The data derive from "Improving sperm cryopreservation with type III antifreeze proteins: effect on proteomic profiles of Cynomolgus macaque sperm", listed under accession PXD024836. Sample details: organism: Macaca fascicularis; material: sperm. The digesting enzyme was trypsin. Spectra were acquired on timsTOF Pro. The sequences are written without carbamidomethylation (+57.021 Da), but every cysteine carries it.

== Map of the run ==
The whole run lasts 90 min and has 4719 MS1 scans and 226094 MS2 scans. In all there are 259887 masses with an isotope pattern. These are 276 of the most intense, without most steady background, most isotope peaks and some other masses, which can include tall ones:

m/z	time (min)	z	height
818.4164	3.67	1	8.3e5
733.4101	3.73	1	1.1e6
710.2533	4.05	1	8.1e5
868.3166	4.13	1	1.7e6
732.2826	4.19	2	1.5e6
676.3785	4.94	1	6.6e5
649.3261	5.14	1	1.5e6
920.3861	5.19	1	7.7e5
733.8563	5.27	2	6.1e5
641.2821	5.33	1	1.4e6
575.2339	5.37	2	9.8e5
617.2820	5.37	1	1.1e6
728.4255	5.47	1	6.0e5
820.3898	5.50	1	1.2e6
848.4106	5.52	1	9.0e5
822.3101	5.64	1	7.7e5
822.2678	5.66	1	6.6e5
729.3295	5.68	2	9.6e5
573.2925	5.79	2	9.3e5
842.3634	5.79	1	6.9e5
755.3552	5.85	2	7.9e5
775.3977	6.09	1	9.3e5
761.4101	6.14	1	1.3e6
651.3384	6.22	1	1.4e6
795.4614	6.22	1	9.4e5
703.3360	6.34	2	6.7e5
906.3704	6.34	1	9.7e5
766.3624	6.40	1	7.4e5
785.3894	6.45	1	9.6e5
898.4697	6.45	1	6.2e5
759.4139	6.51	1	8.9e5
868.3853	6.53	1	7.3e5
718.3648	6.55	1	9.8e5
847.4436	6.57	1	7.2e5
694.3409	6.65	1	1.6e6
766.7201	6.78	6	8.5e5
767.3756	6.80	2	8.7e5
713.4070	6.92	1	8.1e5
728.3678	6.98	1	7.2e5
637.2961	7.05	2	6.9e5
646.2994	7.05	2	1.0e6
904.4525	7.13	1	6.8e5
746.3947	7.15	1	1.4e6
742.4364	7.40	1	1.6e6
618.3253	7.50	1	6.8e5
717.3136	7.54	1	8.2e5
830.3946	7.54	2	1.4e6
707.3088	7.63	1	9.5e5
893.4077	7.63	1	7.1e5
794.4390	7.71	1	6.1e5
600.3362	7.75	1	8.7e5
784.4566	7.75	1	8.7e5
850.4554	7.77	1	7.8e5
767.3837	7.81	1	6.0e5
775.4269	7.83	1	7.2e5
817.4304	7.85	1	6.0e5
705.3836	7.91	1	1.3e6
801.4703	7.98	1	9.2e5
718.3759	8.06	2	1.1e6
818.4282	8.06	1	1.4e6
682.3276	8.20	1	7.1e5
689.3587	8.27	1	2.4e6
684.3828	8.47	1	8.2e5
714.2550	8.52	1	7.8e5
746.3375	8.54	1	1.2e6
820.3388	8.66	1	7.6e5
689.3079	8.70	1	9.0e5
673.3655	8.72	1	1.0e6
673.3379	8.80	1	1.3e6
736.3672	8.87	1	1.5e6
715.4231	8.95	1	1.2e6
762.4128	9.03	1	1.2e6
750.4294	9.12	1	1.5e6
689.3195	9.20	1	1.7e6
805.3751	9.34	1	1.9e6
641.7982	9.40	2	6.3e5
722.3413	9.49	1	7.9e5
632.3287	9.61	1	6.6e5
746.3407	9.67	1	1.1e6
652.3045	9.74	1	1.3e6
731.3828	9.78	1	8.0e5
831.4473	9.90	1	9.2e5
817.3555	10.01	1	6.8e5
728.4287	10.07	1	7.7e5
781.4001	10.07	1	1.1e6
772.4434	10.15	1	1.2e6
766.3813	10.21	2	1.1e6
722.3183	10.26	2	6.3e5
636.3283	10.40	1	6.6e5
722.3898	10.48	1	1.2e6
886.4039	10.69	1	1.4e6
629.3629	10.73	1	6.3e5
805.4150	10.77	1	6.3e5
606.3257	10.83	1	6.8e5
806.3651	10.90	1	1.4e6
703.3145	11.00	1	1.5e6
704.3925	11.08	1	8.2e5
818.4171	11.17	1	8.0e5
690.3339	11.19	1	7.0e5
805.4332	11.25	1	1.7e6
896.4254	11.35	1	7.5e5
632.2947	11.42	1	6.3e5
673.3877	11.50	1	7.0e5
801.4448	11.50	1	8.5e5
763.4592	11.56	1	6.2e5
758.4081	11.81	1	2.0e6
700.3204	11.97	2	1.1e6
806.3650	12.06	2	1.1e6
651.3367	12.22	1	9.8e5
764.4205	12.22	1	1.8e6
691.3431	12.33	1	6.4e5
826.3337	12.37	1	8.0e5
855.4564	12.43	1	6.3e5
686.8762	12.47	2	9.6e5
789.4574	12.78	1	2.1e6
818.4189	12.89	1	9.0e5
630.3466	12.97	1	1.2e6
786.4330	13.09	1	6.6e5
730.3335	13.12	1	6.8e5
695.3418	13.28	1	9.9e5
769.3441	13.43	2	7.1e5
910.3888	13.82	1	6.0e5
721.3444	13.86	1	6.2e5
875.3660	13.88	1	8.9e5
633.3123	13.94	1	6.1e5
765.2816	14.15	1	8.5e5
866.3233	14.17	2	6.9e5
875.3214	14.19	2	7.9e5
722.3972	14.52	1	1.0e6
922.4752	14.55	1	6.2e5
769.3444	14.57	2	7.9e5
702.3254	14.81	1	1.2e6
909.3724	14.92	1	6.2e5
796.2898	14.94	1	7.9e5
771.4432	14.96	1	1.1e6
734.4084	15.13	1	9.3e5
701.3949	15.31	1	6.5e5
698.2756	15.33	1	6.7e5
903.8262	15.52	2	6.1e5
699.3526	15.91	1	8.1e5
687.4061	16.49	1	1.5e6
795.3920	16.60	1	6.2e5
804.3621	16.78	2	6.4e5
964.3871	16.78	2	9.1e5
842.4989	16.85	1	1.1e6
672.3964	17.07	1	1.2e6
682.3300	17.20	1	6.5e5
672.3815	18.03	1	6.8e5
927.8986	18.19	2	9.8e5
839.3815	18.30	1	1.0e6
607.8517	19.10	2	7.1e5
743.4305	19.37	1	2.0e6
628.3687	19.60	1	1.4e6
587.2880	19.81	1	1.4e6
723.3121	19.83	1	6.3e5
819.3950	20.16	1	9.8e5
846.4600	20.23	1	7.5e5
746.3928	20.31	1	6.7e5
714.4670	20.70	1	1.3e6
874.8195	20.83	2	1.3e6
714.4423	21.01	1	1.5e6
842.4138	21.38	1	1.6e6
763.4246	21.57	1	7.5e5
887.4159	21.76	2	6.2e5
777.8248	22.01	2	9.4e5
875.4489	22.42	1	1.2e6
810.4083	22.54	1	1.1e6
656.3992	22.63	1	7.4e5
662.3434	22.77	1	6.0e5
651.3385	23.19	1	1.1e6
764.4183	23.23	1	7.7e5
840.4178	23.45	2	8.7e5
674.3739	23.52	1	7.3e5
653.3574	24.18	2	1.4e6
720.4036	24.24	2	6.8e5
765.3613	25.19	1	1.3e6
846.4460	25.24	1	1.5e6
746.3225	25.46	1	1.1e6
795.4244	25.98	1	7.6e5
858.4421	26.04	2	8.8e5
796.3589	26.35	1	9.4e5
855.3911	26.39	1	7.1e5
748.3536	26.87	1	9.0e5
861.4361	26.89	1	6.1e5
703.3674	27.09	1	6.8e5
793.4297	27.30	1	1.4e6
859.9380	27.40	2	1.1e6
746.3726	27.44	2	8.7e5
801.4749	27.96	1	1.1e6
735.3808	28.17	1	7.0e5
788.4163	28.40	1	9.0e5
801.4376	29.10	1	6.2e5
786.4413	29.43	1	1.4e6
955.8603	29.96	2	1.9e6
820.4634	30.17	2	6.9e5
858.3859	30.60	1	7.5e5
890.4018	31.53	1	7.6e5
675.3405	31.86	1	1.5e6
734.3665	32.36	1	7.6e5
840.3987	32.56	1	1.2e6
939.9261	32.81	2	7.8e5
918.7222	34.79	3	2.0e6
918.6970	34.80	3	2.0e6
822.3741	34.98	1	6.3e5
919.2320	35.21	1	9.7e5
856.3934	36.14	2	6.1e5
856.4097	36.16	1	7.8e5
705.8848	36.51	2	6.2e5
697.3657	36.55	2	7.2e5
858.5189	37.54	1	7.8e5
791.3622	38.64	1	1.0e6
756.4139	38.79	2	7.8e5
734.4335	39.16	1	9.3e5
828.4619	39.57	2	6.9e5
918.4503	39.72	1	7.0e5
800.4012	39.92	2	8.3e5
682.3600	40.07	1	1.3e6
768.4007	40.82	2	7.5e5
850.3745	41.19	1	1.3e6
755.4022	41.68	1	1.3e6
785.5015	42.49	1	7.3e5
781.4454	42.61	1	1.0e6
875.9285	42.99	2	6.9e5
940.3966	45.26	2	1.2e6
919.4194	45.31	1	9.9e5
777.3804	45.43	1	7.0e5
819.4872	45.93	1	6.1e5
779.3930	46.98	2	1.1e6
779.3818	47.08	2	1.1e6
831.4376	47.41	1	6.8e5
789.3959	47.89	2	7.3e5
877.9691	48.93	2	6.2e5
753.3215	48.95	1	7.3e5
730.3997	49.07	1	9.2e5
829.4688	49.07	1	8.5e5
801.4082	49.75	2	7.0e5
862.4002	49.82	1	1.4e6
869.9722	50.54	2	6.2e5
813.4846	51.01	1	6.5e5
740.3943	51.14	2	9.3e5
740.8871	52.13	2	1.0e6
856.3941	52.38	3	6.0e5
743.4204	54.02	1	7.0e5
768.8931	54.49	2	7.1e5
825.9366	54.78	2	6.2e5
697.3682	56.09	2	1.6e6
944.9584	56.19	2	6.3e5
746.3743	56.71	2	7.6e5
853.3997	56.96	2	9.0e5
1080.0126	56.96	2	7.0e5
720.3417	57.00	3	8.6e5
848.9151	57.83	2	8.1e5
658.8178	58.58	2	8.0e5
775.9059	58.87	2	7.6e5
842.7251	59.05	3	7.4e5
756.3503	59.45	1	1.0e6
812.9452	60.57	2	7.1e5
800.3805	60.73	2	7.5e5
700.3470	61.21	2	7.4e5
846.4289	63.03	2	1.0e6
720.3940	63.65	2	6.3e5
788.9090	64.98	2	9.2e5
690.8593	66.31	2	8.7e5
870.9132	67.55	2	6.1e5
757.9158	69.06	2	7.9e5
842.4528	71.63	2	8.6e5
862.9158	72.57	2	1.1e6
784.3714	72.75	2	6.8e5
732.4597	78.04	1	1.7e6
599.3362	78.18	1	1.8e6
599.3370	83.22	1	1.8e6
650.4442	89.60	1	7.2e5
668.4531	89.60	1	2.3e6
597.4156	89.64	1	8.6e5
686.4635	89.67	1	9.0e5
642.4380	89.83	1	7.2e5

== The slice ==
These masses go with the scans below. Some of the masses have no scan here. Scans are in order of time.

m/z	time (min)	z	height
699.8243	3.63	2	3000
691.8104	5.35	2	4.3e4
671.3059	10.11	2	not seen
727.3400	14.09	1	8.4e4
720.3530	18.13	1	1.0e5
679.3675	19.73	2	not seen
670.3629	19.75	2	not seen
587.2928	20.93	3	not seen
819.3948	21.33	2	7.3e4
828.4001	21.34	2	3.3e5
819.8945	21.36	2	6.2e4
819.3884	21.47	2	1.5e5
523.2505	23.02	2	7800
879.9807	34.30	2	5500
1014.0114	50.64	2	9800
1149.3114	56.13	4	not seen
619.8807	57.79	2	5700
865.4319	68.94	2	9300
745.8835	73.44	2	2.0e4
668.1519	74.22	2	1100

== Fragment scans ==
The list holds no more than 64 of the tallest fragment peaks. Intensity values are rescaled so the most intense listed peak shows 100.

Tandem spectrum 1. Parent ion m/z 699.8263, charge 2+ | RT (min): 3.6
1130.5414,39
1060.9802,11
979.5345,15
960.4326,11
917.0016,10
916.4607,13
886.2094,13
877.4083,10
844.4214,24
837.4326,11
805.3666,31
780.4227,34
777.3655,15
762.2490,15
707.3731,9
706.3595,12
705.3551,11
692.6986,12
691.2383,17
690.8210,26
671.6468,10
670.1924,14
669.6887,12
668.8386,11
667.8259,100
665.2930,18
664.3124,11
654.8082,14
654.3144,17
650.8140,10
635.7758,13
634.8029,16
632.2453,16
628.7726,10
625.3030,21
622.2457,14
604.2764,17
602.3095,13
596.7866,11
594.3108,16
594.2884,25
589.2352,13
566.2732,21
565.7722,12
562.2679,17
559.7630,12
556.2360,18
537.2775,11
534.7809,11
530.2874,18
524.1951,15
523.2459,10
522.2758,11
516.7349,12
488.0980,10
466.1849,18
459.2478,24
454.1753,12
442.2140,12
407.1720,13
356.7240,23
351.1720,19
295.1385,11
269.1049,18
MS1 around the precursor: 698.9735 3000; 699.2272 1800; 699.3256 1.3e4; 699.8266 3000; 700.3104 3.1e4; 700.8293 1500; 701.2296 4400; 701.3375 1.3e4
Annotated peaks: y5 523.2459, y6 594.2884, y7 707.3731, y8 844.4214, y10^2+ 522.2758, y11 1130.5414, y11^2+ 565.7722, b2 269.1049, b7 805.3666, y5-64 459.2478, y6-64 530.2874, y12-18^2+ 625.3030, b4-18 466.1849, b9-17 960.4326, p-64^2+ 667.8259, p-18^2+ 690.8210
Leading candidate: MHSQAHLATGAM[+15.9949]K
Reliability: high, 99%
Competing matches: none in contention

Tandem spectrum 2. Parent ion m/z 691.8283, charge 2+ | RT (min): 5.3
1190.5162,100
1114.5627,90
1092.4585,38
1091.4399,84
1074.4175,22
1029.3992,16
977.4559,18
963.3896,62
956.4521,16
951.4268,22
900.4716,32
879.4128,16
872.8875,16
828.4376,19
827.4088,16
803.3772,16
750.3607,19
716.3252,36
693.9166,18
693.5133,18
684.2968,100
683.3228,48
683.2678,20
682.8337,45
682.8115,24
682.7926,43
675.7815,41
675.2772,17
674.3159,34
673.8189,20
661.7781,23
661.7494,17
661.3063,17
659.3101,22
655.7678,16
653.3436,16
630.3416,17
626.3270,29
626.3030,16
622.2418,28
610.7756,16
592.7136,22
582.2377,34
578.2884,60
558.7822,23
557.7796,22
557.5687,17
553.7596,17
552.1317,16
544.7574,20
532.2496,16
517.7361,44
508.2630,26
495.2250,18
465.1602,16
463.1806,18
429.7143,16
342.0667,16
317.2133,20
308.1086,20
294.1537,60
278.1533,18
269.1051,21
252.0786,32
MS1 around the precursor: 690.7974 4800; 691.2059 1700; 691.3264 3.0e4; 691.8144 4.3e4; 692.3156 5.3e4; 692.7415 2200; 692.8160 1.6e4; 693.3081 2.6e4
Against scan 1, this peptide measures about 16.00 Da lighter. The peaks in common include that scan's b2. Moved by the same mass, divided by the ion's charge: that scan's y6 to 578.2884, y8 to 828.4376, y11 to 1114.5627, y11^2+ to 557.7796.
Annotated peaks: y2 278.1533, y6 578.2884, y8 828.4376, y11 1114.5627, y11^2+ 557.7796, y12^2+ 626.3270, b2 269.1051, b9 977.4559, b10^2+ 517.7361, b6-17 675.2772, b11-17^2+ 544.7574, p-18^2+ 682.8337, p-17^2+ 683.3228
Leading candidate: MHSQAHLATGAMK
Reliability: high, 99%
Competing matches: none in contention
Another precursor seems to contribute: GHVQCSNTYYR, 2+, precursor 692.80. Ions: b3 294.1537, b5 582.2377, y7 963.3896, y9 1190.5162

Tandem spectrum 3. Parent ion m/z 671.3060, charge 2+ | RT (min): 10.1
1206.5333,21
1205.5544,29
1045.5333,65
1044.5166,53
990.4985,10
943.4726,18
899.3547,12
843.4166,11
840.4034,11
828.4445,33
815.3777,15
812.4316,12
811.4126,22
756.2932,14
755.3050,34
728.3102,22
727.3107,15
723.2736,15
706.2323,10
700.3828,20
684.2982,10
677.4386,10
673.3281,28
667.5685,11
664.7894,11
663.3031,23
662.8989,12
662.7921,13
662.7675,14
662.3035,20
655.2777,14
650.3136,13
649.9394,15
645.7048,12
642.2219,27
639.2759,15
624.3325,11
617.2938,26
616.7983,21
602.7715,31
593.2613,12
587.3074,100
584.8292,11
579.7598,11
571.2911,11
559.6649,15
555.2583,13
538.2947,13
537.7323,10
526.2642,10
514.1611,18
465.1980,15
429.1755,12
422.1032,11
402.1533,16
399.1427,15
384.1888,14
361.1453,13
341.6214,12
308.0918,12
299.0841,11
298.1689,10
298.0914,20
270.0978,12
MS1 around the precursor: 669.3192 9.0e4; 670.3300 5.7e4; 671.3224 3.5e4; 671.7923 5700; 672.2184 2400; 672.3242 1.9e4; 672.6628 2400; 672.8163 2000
Annotated peaks: y5 587.3074, y6 700.3828, y7 828.4445, y8 943.4726, y9 1044.5166, y10^2+ 602.7715, b2 298.0914, b3 399.1427, b4 514.1611, b5 642.2219, b6 755.3050, y7-17 811.4126, a2 270.0978, a6 727.3107, p-18^2+ 662.3035, p-17^2+ 662.7921
Leading candidate: HCTDQIPLSDR
Reliability: high, 99%
Competing matches: none in contention

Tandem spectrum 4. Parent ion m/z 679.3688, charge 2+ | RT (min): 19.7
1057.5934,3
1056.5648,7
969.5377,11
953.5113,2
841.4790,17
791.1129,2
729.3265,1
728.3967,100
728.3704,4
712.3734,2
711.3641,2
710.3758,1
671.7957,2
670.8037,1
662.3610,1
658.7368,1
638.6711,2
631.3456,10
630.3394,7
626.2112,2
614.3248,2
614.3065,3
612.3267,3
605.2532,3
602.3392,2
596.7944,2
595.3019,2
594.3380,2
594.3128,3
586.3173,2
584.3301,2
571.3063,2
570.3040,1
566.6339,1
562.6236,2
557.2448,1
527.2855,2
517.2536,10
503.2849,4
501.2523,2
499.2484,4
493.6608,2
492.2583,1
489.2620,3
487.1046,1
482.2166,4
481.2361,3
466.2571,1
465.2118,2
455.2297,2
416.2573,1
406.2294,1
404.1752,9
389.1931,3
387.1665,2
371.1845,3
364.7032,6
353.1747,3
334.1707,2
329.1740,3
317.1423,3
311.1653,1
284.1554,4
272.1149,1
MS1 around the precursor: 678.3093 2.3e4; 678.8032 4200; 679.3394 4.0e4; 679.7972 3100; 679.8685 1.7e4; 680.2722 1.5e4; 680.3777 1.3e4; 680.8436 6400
Annotated peaks: y3 416.2573, y4 503.2849, y5 631.3456, y6 728.3967, y6^2+ 364.7032, y7 841.4790, y8 969.5377, y9 1056.5648, b5 517.2536, b6 630.3394, y5-17 614.3248, y6-17 711.3641, y10-18^2+ 570.3040, b3-18 284.1554, b4-18 371.1845, b5-18 499.2484, b6-18 612.3267, a5 489.2620, internal TSQ 317.1423, internal STSQ 404.1752
Leading candidate: LSTSQIPQSQIR
Reliability: high, 99%
Competing matches: none in contention

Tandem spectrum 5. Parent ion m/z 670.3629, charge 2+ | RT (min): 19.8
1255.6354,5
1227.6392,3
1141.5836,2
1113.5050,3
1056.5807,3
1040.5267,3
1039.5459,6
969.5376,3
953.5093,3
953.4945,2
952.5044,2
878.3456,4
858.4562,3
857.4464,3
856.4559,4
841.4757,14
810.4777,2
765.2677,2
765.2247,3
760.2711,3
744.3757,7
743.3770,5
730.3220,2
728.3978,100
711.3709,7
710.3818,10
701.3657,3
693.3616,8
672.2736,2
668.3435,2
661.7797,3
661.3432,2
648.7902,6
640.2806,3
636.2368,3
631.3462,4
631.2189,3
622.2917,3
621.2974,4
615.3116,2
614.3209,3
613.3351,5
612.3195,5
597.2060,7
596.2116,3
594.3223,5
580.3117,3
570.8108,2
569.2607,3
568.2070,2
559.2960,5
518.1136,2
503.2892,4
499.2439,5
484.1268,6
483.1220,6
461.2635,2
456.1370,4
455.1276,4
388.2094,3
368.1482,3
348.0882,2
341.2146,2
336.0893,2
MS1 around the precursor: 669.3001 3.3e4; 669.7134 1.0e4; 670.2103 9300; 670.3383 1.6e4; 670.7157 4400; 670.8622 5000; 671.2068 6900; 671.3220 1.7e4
Relative to scan 4, the neutral mass is about 18.01 Da lighter. Shared peaks include that scan's y4, y5, y6, y7 and y8. Moved by the same mass: scan 4's b5 to 499.2439.
Annotated peaks: y4 503.2892, y5 631.3462, y6 728.3978, y7 841.4757, y8 969.5376, b5 499.2439, y5-18 613.3351, y5-17 614.3209, y6-18 710.3818, y6-17 711.3709, y8-17 952.5044, y9-17 1039.5459, b6-18 594.3223
Leading candidate: LST[-18.0106]SQIPQSQIR
Reliability: low, 50%
Competing matches: LS[-18.0106]TSQIPQSQIR - very low, 35%

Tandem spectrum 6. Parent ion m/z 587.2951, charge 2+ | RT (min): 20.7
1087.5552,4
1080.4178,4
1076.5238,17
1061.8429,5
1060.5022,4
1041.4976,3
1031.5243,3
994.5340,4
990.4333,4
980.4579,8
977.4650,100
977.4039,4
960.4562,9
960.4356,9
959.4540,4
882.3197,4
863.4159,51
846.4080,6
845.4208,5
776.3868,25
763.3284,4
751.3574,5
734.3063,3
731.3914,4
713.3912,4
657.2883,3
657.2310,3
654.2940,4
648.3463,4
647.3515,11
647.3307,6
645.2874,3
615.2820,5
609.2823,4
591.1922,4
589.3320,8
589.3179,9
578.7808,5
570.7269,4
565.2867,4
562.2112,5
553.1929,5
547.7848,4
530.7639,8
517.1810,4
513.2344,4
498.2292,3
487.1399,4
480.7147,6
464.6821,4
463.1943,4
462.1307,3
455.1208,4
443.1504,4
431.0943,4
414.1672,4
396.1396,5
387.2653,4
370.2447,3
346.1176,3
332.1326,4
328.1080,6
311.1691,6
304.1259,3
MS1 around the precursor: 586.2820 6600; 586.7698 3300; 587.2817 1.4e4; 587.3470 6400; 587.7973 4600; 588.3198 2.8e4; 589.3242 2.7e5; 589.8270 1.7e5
Annotated peaks: y3 387.2653, y5 647.3515, y6 776.3868, y7 863.4159, y8 977.4650, y9 1076.5238, b3 311.1691, y3-17 370.2447, y7-18 845.4208, y8-18 959.4540, y8-17 960.4356, y8-17^2+ 480.7147, p-17^2+ 578.7808, internal SEE-18 328.1080, internal SEE 346.1176
Leading candidate: PVNSEEMVLR
Reliability: high, 99%
Competing matches: none in contention

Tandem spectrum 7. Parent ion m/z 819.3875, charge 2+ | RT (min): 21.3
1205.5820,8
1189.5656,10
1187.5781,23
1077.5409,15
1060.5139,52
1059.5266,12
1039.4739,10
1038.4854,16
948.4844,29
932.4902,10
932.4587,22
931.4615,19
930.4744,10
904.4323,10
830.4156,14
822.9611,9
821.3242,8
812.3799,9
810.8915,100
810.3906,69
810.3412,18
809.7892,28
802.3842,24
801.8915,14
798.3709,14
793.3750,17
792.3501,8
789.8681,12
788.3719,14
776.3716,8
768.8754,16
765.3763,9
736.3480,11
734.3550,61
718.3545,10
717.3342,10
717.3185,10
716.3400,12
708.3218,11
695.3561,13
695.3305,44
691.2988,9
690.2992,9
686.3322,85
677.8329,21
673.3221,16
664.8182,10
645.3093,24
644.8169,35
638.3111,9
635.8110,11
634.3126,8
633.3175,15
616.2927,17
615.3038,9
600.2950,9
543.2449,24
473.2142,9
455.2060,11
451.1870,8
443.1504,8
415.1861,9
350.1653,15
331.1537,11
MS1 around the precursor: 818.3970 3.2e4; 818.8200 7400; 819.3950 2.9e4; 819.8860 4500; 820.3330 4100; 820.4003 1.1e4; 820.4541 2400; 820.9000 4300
Annotated peaks: none made
Leading candidate: not identified

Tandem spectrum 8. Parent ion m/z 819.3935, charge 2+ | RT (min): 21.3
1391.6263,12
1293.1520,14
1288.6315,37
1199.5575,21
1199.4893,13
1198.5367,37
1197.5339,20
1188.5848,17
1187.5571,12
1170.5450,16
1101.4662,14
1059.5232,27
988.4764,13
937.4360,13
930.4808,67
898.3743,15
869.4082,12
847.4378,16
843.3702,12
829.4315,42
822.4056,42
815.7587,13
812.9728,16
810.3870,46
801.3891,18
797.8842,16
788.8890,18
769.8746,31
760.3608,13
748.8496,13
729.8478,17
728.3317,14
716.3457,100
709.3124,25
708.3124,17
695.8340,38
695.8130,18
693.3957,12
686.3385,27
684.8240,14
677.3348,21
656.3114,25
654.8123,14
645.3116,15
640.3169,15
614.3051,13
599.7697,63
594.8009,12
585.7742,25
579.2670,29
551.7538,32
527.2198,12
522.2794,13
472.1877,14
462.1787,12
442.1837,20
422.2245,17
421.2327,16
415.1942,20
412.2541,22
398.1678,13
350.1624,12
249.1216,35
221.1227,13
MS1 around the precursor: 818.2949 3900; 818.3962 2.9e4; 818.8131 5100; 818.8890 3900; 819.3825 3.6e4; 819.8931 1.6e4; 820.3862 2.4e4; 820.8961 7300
Annotated peaks: y7 716.3457, y8 829.4315, y9 930.4808, y10 1059.5232, y12 1288.6315, b2 249.1216, b5 579.2670, b6 708.3124, y7-17^2+ 350.1624, y11-17 1170.5450, y11-17^2+ 585.7742, y13-18^2+ 686.3385, y14-17^2+ 760.3608, a2 221.1227, p-18^2+ 810.3870
Leading candidate: TFTTQETIT[-18.0106]NAETAK
Reliability: very low, 15%
Competing matches: TFTTQETITNAET[-18.0106]AK - very low, 15%; TFTTQETITNAE[-18.0106]TAK - very low, 5%

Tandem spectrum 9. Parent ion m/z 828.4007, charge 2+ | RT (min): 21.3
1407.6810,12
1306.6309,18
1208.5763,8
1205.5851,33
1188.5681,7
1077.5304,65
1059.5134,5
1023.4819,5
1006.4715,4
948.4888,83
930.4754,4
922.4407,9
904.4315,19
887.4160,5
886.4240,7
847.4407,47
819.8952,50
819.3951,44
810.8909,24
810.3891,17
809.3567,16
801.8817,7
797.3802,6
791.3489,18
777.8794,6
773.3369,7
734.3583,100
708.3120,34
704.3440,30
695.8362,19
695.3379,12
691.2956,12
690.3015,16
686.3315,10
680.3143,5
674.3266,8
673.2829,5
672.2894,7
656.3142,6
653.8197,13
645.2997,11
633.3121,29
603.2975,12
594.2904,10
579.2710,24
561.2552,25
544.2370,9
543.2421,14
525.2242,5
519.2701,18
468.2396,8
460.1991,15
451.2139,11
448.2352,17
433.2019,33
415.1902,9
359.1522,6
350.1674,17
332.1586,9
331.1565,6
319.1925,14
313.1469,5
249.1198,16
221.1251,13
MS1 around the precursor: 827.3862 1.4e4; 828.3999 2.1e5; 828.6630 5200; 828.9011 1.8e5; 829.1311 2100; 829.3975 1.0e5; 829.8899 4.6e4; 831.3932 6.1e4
Annotated peaks: y3 319.1925, y4 448.2352, y5 519.2701, y6 633.3121, y7 734.3583, y8 847.4407, y9 948.4888, y10 1077.5304, y11 1205.5851, y11^2+ 603.2975, y12 1306.6309, y12^2+ 653.8197, y13 1407.6810, y13^2+ 704.3440, y14^2+ 777.8794, b2 249.1198, b3 350.1674, b4 451.2139, b5 579.2710, b6 708.3120, b7 809.3567, b8 922.4407, b9 1023.4819, b11 1208.5763, y9-18 930.4754, y10-18 1059.5134, y11-17 1188.5681, y11-18^2+ 594.2904, y13-18^2+ 695.3379, y13-17^2+ 695.8362, b3-18 332.1586, b4-18 433.2019, b5-18 561.2552, b6-18 690.3015, b7-18 791.3489, b8-18 904.4315, a2 221.1251, a6 680.3143, p-18^2+ 819.3951, internal TTQ-18 313.1469, internal TTQ 331.1565, internal TQE 359.1522, internal TTQE 460.1991, p-18^2+ 13C 819.8952
Leading candidate: TFTTQETITNAETAK
Reliability: high, 99%
Competing matches: none in contention

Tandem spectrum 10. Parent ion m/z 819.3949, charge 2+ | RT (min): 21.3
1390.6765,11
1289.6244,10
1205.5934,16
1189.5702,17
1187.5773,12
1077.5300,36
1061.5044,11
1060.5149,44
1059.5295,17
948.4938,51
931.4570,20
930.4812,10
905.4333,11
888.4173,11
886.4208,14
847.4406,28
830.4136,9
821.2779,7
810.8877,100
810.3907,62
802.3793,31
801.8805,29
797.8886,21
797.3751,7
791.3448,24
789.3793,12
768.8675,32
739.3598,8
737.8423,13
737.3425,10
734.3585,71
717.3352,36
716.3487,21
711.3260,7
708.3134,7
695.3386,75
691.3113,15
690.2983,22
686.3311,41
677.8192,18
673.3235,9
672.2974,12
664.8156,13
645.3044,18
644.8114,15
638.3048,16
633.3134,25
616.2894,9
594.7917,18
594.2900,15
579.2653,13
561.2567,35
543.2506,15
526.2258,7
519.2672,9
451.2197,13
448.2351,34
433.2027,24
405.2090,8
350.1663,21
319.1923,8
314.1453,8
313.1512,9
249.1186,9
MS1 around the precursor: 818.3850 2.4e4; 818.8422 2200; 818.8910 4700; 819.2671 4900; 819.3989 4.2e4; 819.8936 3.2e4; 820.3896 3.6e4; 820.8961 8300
Relative to scan 9, the neutral mass is about 18.01 Da lighter. The peaks in common include scan 9's y4, y5, y6, y7, y8, y9, y10 and y11. Moved by the same mass, divided by the ion's charge: scan 9's b4 to 433.2027, b5 to 561.2567, b6 to 690.2983, b7 to 791.3448, y12^2+ to 644.8114.
Annotated peaks: y3 319.1923, y4 448.2351, y5 519.2672, y6 633.3134, y7 734.3585, y8 847.4406, y9 948.4938, y10 1077.5300, y11 1205.5934, y12^2+ 644.8114, y13^2+ 695.3386, y14^2+ 768.8675, b2 249.1186, b3 350.1663, b4 433.2027, b5 561.2567, b6 690.2983, b7 791.3448, y6-17 616.2894, y7-18 716.3487, y7-17 717.3352, y8-17 830.4136, y9-18 930.4812, y9-17 931.4570, y10-18 1059.5295, y10-17 1060.5149, y11-18 1187.5773, y11-18^2+ 594.2900, y11-17^2+ 594.7917, y13-18^2+ 686.3311, b5-18 543.2506, b6-18 672.2974, b8-18 886.4208, a4 405.2090, p-18^2+ 810.3907, p-17^2+ 810.8877
Leading candidate: TFTT[-18.0106]QETITNAETAK
Reliability: low, 60%
Competing matches: TFT[-18.0106]TQETITNAETAK - very low, 20%

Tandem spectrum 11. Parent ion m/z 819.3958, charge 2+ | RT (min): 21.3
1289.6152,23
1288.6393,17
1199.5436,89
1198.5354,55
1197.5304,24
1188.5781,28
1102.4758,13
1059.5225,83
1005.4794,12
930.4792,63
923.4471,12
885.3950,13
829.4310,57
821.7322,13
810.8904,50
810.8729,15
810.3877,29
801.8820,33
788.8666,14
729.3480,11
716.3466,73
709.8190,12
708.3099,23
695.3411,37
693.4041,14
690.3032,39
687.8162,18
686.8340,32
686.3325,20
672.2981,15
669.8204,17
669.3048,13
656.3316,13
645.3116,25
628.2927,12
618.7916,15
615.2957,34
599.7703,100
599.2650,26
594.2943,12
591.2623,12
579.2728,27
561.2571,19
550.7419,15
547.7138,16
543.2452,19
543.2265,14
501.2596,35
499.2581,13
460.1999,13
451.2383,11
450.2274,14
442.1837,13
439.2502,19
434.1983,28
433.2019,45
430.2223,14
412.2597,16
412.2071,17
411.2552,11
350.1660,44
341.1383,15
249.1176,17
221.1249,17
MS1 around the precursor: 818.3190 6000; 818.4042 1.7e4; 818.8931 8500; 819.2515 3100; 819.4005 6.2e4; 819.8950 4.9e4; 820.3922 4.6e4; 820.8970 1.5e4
Against scan 9, the neutral mass is about 18.01 Da lighter. The peaks in common include scan 9's b2, b3, b5 and b6. Moved by the same mass: scan 9's y4 to 430.2223, y5 to 501.2596, y6 to 615.2957, y7 to 716.3466, y8 to 829.4310.
Annotated peaks: y4 430.2223, y5 501.2596, y6 615.2957, y7 716.3466, y8 829.4310, y9 930.4792, y10 1059.5225, y11^2+ 594.2943, y12 1288.6393, y13^2+ 695.3411, b2 249.1176, b3 350.1660, b5 579.2728, b6 708.3099, y4-18 412.2071, y13-18^2+ 686.3325, y13-17^2+ 686.8340, b4-18 433.2019, b5-18 561.2571, b6-18 690.3032, b9-18 1005.4794, a2 221.1249, p-18^2+ 810.3877, p-17^2+ 810.8904, internal TTQE 460.1999
Leading candidate: TFTTQETITNAET[-18.0106]AK
Reliability: low, 60%
Competing matches: TFTTQETITNAE[-18.0106]TAK - very low, 25%

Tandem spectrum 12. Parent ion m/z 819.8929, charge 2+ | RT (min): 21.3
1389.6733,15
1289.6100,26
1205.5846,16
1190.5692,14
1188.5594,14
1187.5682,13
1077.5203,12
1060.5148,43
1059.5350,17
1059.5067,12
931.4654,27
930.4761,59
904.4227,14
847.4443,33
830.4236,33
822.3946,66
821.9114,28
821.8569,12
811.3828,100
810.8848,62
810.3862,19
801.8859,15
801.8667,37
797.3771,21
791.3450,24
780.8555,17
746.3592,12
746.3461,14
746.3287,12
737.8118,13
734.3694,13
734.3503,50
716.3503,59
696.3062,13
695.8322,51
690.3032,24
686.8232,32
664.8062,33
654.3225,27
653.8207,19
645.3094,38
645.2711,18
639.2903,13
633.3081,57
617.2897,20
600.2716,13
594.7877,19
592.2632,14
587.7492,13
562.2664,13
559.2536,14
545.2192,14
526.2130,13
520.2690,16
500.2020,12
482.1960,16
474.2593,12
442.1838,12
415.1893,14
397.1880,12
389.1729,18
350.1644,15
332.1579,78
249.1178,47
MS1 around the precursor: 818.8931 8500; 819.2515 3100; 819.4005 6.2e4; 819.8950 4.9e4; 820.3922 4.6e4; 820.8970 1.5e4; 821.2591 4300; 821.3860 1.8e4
Annotated peaks: none made
Leading candidate: unassigned

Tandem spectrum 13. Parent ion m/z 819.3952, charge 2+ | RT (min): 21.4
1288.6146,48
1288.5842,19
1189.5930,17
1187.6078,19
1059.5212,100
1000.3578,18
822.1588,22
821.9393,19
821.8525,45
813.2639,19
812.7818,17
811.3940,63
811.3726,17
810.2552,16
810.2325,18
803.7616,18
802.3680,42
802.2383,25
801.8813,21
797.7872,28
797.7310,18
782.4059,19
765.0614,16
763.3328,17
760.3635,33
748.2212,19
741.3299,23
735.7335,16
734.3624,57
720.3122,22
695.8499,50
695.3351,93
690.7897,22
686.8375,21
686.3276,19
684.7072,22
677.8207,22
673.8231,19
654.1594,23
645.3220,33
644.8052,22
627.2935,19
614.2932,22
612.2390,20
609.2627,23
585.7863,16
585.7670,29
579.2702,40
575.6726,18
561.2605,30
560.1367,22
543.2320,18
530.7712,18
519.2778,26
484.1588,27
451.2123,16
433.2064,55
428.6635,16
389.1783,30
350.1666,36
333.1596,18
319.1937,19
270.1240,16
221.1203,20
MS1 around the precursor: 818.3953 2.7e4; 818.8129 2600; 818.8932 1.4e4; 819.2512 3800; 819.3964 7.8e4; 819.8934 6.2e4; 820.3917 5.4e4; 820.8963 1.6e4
Against scan 9, the neutral mass is about 18.01 Da lighter. Shared peaks include scan 9's b3, b4, b5, y3, y5 and y7. Moved by the same mass, divided by the ion's charge: scan 9's y10 to 1059.5212, y12 to 1288.6146, y12^2+ to 644.8052, y13^2+ to 695.3351.
Annotated peaks: y3 319.1937, y5 519.2778, y7 734.3624, y10 1059.5212, y12 1288.6146, y12^2+ 644.8052, y13^2+ 695.3351, b3 350.1666, b4 451.2123, b5 579.2702, y11-17^2+ 585.7863, y13-18^2+ 686.3276, y13-17^2+ 686.8375, y14-17^2+ 760.3635, b4-18 433.2064, b5-18 561.2605
Leading candidate: TFTTQET[-18.0106]ITNAETAK
Reliability: low, 55%
Competing matches: TFTTQE[-18.0106]TITNAETAK - very low, 30%

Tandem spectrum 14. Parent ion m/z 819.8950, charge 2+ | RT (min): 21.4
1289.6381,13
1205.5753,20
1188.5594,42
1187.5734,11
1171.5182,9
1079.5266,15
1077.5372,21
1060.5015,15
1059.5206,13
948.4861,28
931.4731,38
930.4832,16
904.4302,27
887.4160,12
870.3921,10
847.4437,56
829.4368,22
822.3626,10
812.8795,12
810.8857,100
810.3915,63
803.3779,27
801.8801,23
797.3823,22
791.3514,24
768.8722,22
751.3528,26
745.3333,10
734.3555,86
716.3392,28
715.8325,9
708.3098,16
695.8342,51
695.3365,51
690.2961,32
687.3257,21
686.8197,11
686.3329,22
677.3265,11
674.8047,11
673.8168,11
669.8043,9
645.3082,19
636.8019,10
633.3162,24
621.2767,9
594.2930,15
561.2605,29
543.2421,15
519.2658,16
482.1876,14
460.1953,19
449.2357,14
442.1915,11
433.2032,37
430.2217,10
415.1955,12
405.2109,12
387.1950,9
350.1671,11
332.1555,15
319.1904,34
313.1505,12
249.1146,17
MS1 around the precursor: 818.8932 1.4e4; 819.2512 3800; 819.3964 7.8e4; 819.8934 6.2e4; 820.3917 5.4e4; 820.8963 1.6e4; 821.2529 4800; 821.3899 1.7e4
Annotated peaks: none made
Leading candidate: unassigned

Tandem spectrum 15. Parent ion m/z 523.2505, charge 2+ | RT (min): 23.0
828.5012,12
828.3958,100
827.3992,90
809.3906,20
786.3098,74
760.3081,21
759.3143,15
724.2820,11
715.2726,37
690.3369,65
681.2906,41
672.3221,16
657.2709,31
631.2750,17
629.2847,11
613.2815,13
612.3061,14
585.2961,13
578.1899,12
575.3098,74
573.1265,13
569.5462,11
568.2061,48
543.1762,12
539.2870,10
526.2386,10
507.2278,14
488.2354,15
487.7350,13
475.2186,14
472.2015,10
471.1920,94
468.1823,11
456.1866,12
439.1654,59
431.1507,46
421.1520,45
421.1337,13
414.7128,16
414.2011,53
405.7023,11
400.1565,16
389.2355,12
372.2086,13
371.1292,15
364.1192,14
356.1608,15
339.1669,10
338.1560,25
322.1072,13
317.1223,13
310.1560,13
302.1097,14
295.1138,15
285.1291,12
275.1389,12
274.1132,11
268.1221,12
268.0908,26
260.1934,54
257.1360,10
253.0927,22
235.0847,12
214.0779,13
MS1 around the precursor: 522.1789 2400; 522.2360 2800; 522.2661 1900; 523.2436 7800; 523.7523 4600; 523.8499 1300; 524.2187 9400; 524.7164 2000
Annotated peaks: y2 260.1934, y3 389.2355, y4 575.3098, y5 690.3369, y6 827.3992, y6^2+ 414.2011, y7^2+ 487.7350, b4 471.1920, b5 657.2709, b6 786.3098, y3-17 372.2086, y5-18 672.3221, y6-18 809.3906, b3-18 338.1560, internal FHD 400.1565, internal DWE 431.1507, internal HDW 439.1654, internal HDWE 568.2061, y7^2+ 13C 488.2354
Leading candidate: AFHDWELK
Reliability: high, 99%
Competing matches: none in contention

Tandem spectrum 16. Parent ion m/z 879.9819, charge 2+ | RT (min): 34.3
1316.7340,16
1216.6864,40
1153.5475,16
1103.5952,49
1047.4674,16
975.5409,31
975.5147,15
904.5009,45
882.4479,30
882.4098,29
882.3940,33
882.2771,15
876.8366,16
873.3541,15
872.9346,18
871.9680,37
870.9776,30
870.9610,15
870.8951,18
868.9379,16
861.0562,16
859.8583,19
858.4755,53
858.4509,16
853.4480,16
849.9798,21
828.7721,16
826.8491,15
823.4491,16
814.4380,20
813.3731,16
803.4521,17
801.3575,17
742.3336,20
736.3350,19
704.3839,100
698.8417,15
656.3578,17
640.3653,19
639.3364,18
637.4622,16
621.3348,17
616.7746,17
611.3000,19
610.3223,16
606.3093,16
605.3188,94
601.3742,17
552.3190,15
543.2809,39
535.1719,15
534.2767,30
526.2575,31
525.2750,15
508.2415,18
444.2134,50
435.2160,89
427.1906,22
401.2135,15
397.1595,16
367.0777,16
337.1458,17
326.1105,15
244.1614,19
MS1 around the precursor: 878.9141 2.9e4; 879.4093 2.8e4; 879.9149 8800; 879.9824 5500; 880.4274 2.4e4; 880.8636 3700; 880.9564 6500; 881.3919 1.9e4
Annotated peaks: y5 435.2160, y6 534.2767, y7 605.3188, y8 704.3839, y9 803.4521, y10 904.5009, y11 975.5409, y12 1103.5952, y13 1216.6864, b4 444.2134, b5 543.2809, b6 656.3578, b4-17 427.1906, b5-18 525.2750, b5-17 526.2575, b6-17 639.3364, p-18^2+ 870.9776
Leading candidate: SQGK[+43.0058]VLQATVVAVGSGSK
Reliability: fairly high, 90%
Competing matches: none in contention

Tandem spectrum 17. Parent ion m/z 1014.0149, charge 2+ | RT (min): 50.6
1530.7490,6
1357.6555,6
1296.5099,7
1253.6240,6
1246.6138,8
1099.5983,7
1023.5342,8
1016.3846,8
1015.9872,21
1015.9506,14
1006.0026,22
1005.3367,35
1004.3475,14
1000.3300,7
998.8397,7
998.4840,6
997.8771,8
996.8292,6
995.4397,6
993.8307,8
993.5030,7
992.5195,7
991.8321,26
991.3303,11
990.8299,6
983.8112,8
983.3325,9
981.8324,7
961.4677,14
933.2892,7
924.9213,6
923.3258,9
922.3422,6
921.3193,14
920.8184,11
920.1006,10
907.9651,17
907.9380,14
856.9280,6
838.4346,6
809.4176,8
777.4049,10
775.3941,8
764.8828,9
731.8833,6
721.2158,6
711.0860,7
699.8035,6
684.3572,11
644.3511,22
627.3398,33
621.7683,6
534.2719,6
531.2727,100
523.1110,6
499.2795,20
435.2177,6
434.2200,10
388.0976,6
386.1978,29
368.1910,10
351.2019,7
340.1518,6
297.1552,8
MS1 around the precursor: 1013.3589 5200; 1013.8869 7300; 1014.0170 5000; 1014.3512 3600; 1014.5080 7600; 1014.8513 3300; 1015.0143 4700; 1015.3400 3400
Annotated peaks: y4 434.2200, y5 531.2727, y6 644.3511, y7 775.3941, y8 961.4677, y11 1246.6138, y14^2+ 764.8828, y16^2+ 856.9280, b4 386.1978, b5 499.2795, b6 627.3398, b7 684.3572, b9 838.4346, b3-18 297.1552, b4-18 368.1910
Leading candidate: NVTAIQGPGGK[+43.0058]WMIPSEAK
Reliability: fairly high, 90%
Competing matches: none in contention

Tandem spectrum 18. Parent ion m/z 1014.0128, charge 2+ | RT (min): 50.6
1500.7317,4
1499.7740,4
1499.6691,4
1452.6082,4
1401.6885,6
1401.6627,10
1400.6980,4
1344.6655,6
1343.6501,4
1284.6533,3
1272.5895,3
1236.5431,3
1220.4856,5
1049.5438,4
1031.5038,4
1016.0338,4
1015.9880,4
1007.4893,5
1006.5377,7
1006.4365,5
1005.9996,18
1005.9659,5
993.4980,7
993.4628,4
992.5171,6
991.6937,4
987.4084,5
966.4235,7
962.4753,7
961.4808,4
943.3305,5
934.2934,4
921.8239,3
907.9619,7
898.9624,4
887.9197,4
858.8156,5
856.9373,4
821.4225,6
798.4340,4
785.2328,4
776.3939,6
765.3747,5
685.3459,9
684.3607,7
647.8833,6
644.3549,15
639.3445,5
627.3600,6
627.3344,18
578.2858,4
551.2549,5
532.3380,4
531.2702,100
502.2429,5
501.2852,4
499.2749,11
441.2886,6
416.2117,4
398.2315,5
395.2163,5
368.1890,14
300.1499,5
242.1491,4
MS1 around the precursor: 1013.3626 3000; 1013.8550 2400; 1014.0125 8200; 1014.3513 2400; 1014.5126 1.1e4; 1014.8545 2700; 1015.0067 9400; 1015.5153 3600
Annotated peaks: y5 531.2702, y6 644.3549, y8 961.4808, y12 1343.6501, y13 1400.6980, y15^2+ 821.4225, y16^2+ 856.9373, b5 499.2749, b6 627.3344, b7 684.3607, y4-18 416.2117, y17-17^2+ 898.9624, b4-18 368.1890, b11-17 1049.5438, internal IQ 242.1491
Leading candidate: NVTAIQGPGGK[+43.0058]WMIPSEAK
Reliability: low, 40%
Competing matches: none in contention

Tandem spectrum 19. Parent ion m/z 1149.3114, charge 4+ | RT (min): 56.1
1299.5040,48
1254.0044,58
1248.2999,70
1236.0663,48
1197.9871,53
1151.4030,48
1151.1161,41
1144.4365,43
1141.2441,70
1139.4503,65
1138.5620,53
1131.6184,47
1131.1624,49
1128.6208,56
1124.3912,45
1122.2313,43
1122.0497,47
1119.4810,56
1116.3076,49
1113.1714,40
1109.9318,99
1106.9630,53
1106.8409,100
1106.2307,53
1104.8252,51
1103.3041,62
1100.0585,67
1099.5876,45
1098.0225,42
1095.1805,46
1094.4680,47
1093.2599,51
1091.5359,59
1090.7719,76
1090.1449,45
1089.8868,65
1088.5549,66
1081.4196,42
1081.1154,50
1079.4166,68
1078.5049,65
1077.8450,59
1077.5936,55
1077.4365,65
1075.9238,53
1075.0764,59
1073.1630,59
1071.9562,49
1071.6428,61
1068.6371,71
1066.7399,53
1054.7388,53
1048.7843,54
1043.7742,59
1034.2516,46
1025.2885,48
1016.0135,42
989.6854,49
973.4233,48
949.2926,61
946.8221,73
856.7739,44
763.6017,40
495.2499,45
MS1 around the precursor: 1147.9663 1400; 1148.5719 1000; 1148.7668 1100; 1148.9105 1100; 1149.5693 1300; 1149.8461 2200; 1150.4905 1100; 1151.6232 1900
Annotated peaks: none made
Leading candidate: no confident match

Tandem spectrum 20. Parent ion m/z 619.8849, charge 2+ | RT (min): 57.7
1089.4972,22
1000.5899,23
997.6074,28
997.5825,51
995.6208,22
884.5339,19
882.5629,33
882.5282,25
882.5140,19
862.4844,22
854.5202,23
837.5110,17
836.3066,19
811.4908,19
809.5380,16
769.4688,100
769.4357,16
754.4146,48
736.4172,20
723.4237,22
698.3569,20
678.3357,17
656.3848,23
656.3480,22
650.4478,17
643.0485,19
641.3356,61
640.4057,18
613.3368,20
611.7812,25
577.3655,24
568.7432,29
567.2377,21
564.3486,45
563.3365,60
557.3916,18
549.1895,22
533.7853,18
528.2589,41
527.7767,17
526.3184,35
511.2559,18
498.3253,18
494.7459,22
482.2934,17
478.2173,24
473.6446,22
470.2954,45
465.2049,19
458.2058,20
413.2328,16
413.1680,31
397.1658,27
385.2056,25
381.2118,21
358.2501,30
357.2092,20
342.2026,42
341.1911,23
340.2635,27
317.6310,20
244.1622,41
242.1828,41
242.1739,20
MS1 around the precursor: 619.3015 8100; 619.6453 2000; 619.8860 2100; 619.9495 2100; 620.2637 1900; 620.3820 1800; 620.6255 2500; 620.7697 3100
Annotated peaks: y2 244.1622, y6 656.3848, y7 769.4688, y8 882.5629, y9 997.5825, y10^2+ 563.3365, b2 242.1828, b3 357.2092, b4 470.2954, b7 769.4357, b8 882.5282, b9 995.6208, a8 854.5202, internal DILA 413.2328
Leading candidate: LKDILADLIPK
Reliability: high, 99%
Competing matches: none in contention

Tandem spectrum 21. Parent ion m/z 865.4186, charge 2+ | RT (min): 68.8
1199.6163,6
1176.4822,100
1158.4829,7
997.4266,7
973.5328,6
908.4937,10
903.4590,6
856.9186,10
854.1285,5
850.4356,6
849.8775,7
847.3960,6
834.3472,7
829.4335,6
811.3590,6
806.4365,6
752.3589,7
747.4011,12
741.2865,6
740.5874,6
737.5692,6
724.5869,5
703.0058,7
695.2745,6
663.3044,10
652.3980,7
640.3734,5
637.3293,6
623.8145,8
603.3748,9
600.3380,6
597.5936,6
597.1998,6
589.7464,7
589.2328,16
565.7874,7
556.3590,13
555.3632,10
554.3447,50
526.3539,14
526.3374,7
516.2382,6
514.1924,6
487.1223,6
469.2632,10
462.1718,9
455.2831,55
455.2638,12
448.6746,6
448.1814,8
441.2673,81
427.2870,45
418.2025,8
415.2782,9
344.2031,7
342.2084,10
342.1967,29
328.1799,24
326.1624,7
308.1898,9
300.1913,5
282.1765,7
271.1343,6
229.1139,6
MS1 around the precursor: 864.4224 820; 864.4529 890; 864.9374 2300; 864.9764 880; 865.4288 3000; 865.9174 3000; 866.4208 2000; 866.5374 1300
Annotated peaks: y3 418.2025, y6 663.3044, y10 1176.4822, b3 342.1967, b4 455.2831, b5 554.3447, y10-18 1158.4829, a4 427.2870, a5 526.3539, p-17^2+ 856.9186, internal DLV 328.1799, internal IDLV 441.2673
Leading candidate: IIDLVPWDDGSTHVY
Reliability: medium, 65%
Competing matches: none in contention

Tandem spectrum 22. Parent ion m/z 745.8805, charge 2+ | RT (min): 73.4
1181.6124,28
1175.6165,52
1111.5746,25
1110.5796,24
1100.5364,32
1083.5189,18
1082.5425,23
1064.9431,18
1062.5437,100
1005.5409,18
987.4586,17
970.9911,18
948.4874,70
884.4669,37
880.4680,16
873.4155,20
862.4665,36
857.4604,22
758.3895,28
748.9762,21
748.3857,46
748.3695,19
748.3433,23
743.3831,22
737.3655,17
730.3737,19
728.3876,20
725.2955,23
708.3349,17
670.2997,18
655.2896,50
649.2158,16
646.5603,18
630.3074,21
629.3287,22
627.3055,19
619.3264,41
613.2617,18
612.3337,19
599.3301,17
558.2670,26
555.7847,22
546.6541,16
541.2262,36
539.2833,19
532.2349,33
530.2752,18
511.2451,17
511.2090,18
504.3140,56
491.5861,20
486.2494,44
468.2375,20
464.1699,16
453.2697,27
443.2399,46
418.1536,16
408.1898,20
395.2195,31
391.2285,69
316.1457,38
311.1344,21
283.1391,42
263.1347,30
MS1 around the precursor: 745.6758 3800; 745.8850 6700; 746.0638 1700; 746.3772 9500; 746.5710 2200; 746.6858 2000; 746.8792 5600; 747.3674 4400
Annotated peaks: y2 263.1347, y3 391.2285, y4 504.3140, y5 619.3264, y6 748.3857, y8 948.4874, y9 1062.5437, y10 1175.6165, b3 316.1457, b6 630.3074, b7 743.3831, b9 987.4586, b10 1100.5364, y6-18 730.3737, y11-17^2+ 629.3287, b10-18 1082.5425, b10-17 1083.5189, p-17^2+ 737.3655, internal EDLK 486.2494
Leading candidate: TDVLNSLEDLKPF
Reliability: high, 99%
Competing matches: none in contention

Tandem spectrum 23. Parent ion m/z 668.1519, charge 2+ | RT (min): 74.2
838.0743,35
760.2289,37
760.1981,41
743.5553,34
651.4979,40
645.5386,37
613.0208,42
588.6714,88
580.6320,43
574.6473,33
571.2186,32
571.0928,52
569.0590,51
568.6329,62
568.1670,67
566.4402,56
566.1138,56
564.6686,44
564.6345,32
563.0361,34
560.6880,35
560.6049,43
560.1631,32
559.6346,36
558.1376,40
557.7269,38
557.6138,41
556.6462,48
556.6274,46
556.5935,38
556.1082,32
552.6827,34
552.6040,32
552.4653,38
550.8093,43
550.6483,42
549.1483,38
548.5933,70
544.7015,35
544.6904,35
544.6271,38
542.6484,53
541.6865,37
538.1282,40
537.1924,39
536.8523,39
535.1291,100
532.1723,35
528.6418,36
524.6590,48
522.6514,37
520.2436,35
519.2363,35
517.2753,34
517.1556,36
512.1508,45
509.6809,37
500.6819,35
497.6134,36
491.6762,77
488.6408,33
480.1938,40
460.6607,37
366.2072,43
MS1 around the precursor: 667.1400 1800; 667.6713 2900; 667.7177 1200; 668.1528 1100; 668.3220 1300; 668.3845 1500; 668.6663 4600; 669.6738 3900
Annotated peaks: none made
Leading candidate: not identified

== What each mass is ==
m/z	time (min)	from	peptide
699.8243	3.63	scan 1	MHSQAHLATGAM[+15.9949]K
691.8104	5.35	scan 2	MHSQAHLATGAMK
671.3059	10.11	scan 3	HCTDQIPLSDR
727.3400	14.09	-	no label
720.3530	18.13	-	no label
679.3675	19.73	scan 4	LSTSQIPQSQIR
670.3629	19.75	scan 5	LST[-18.0106]SQIPQSQIR (site uncertain)
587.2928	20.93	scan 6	PVNSEEMVLR
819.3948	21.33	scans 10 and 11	TFTT[-18.0106]QETITNAETAK (uncertain)
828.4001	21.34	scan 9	TFTTQETITNAETAK
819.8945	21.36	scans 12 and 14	no label
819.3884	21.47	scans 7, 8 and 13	TFTTQET[-18.0106]ITNAETAK (site uncertain)
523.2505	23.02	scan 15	AFHDWELK
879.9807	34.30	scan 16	SQGK[+43.0058]VLQATVVAVGSGSK
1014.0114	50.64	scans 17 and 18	NVTAIQGPGGK[+43.0058]WMIPSEAK
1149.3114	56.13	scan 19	no label
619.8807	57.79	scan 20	LKDILADLIPK
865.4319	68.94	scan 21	IIDLVPWDDGSTHVY (uncertain)
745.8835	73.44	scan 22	TDVLNSLEDLKPF
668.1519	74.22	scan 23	no label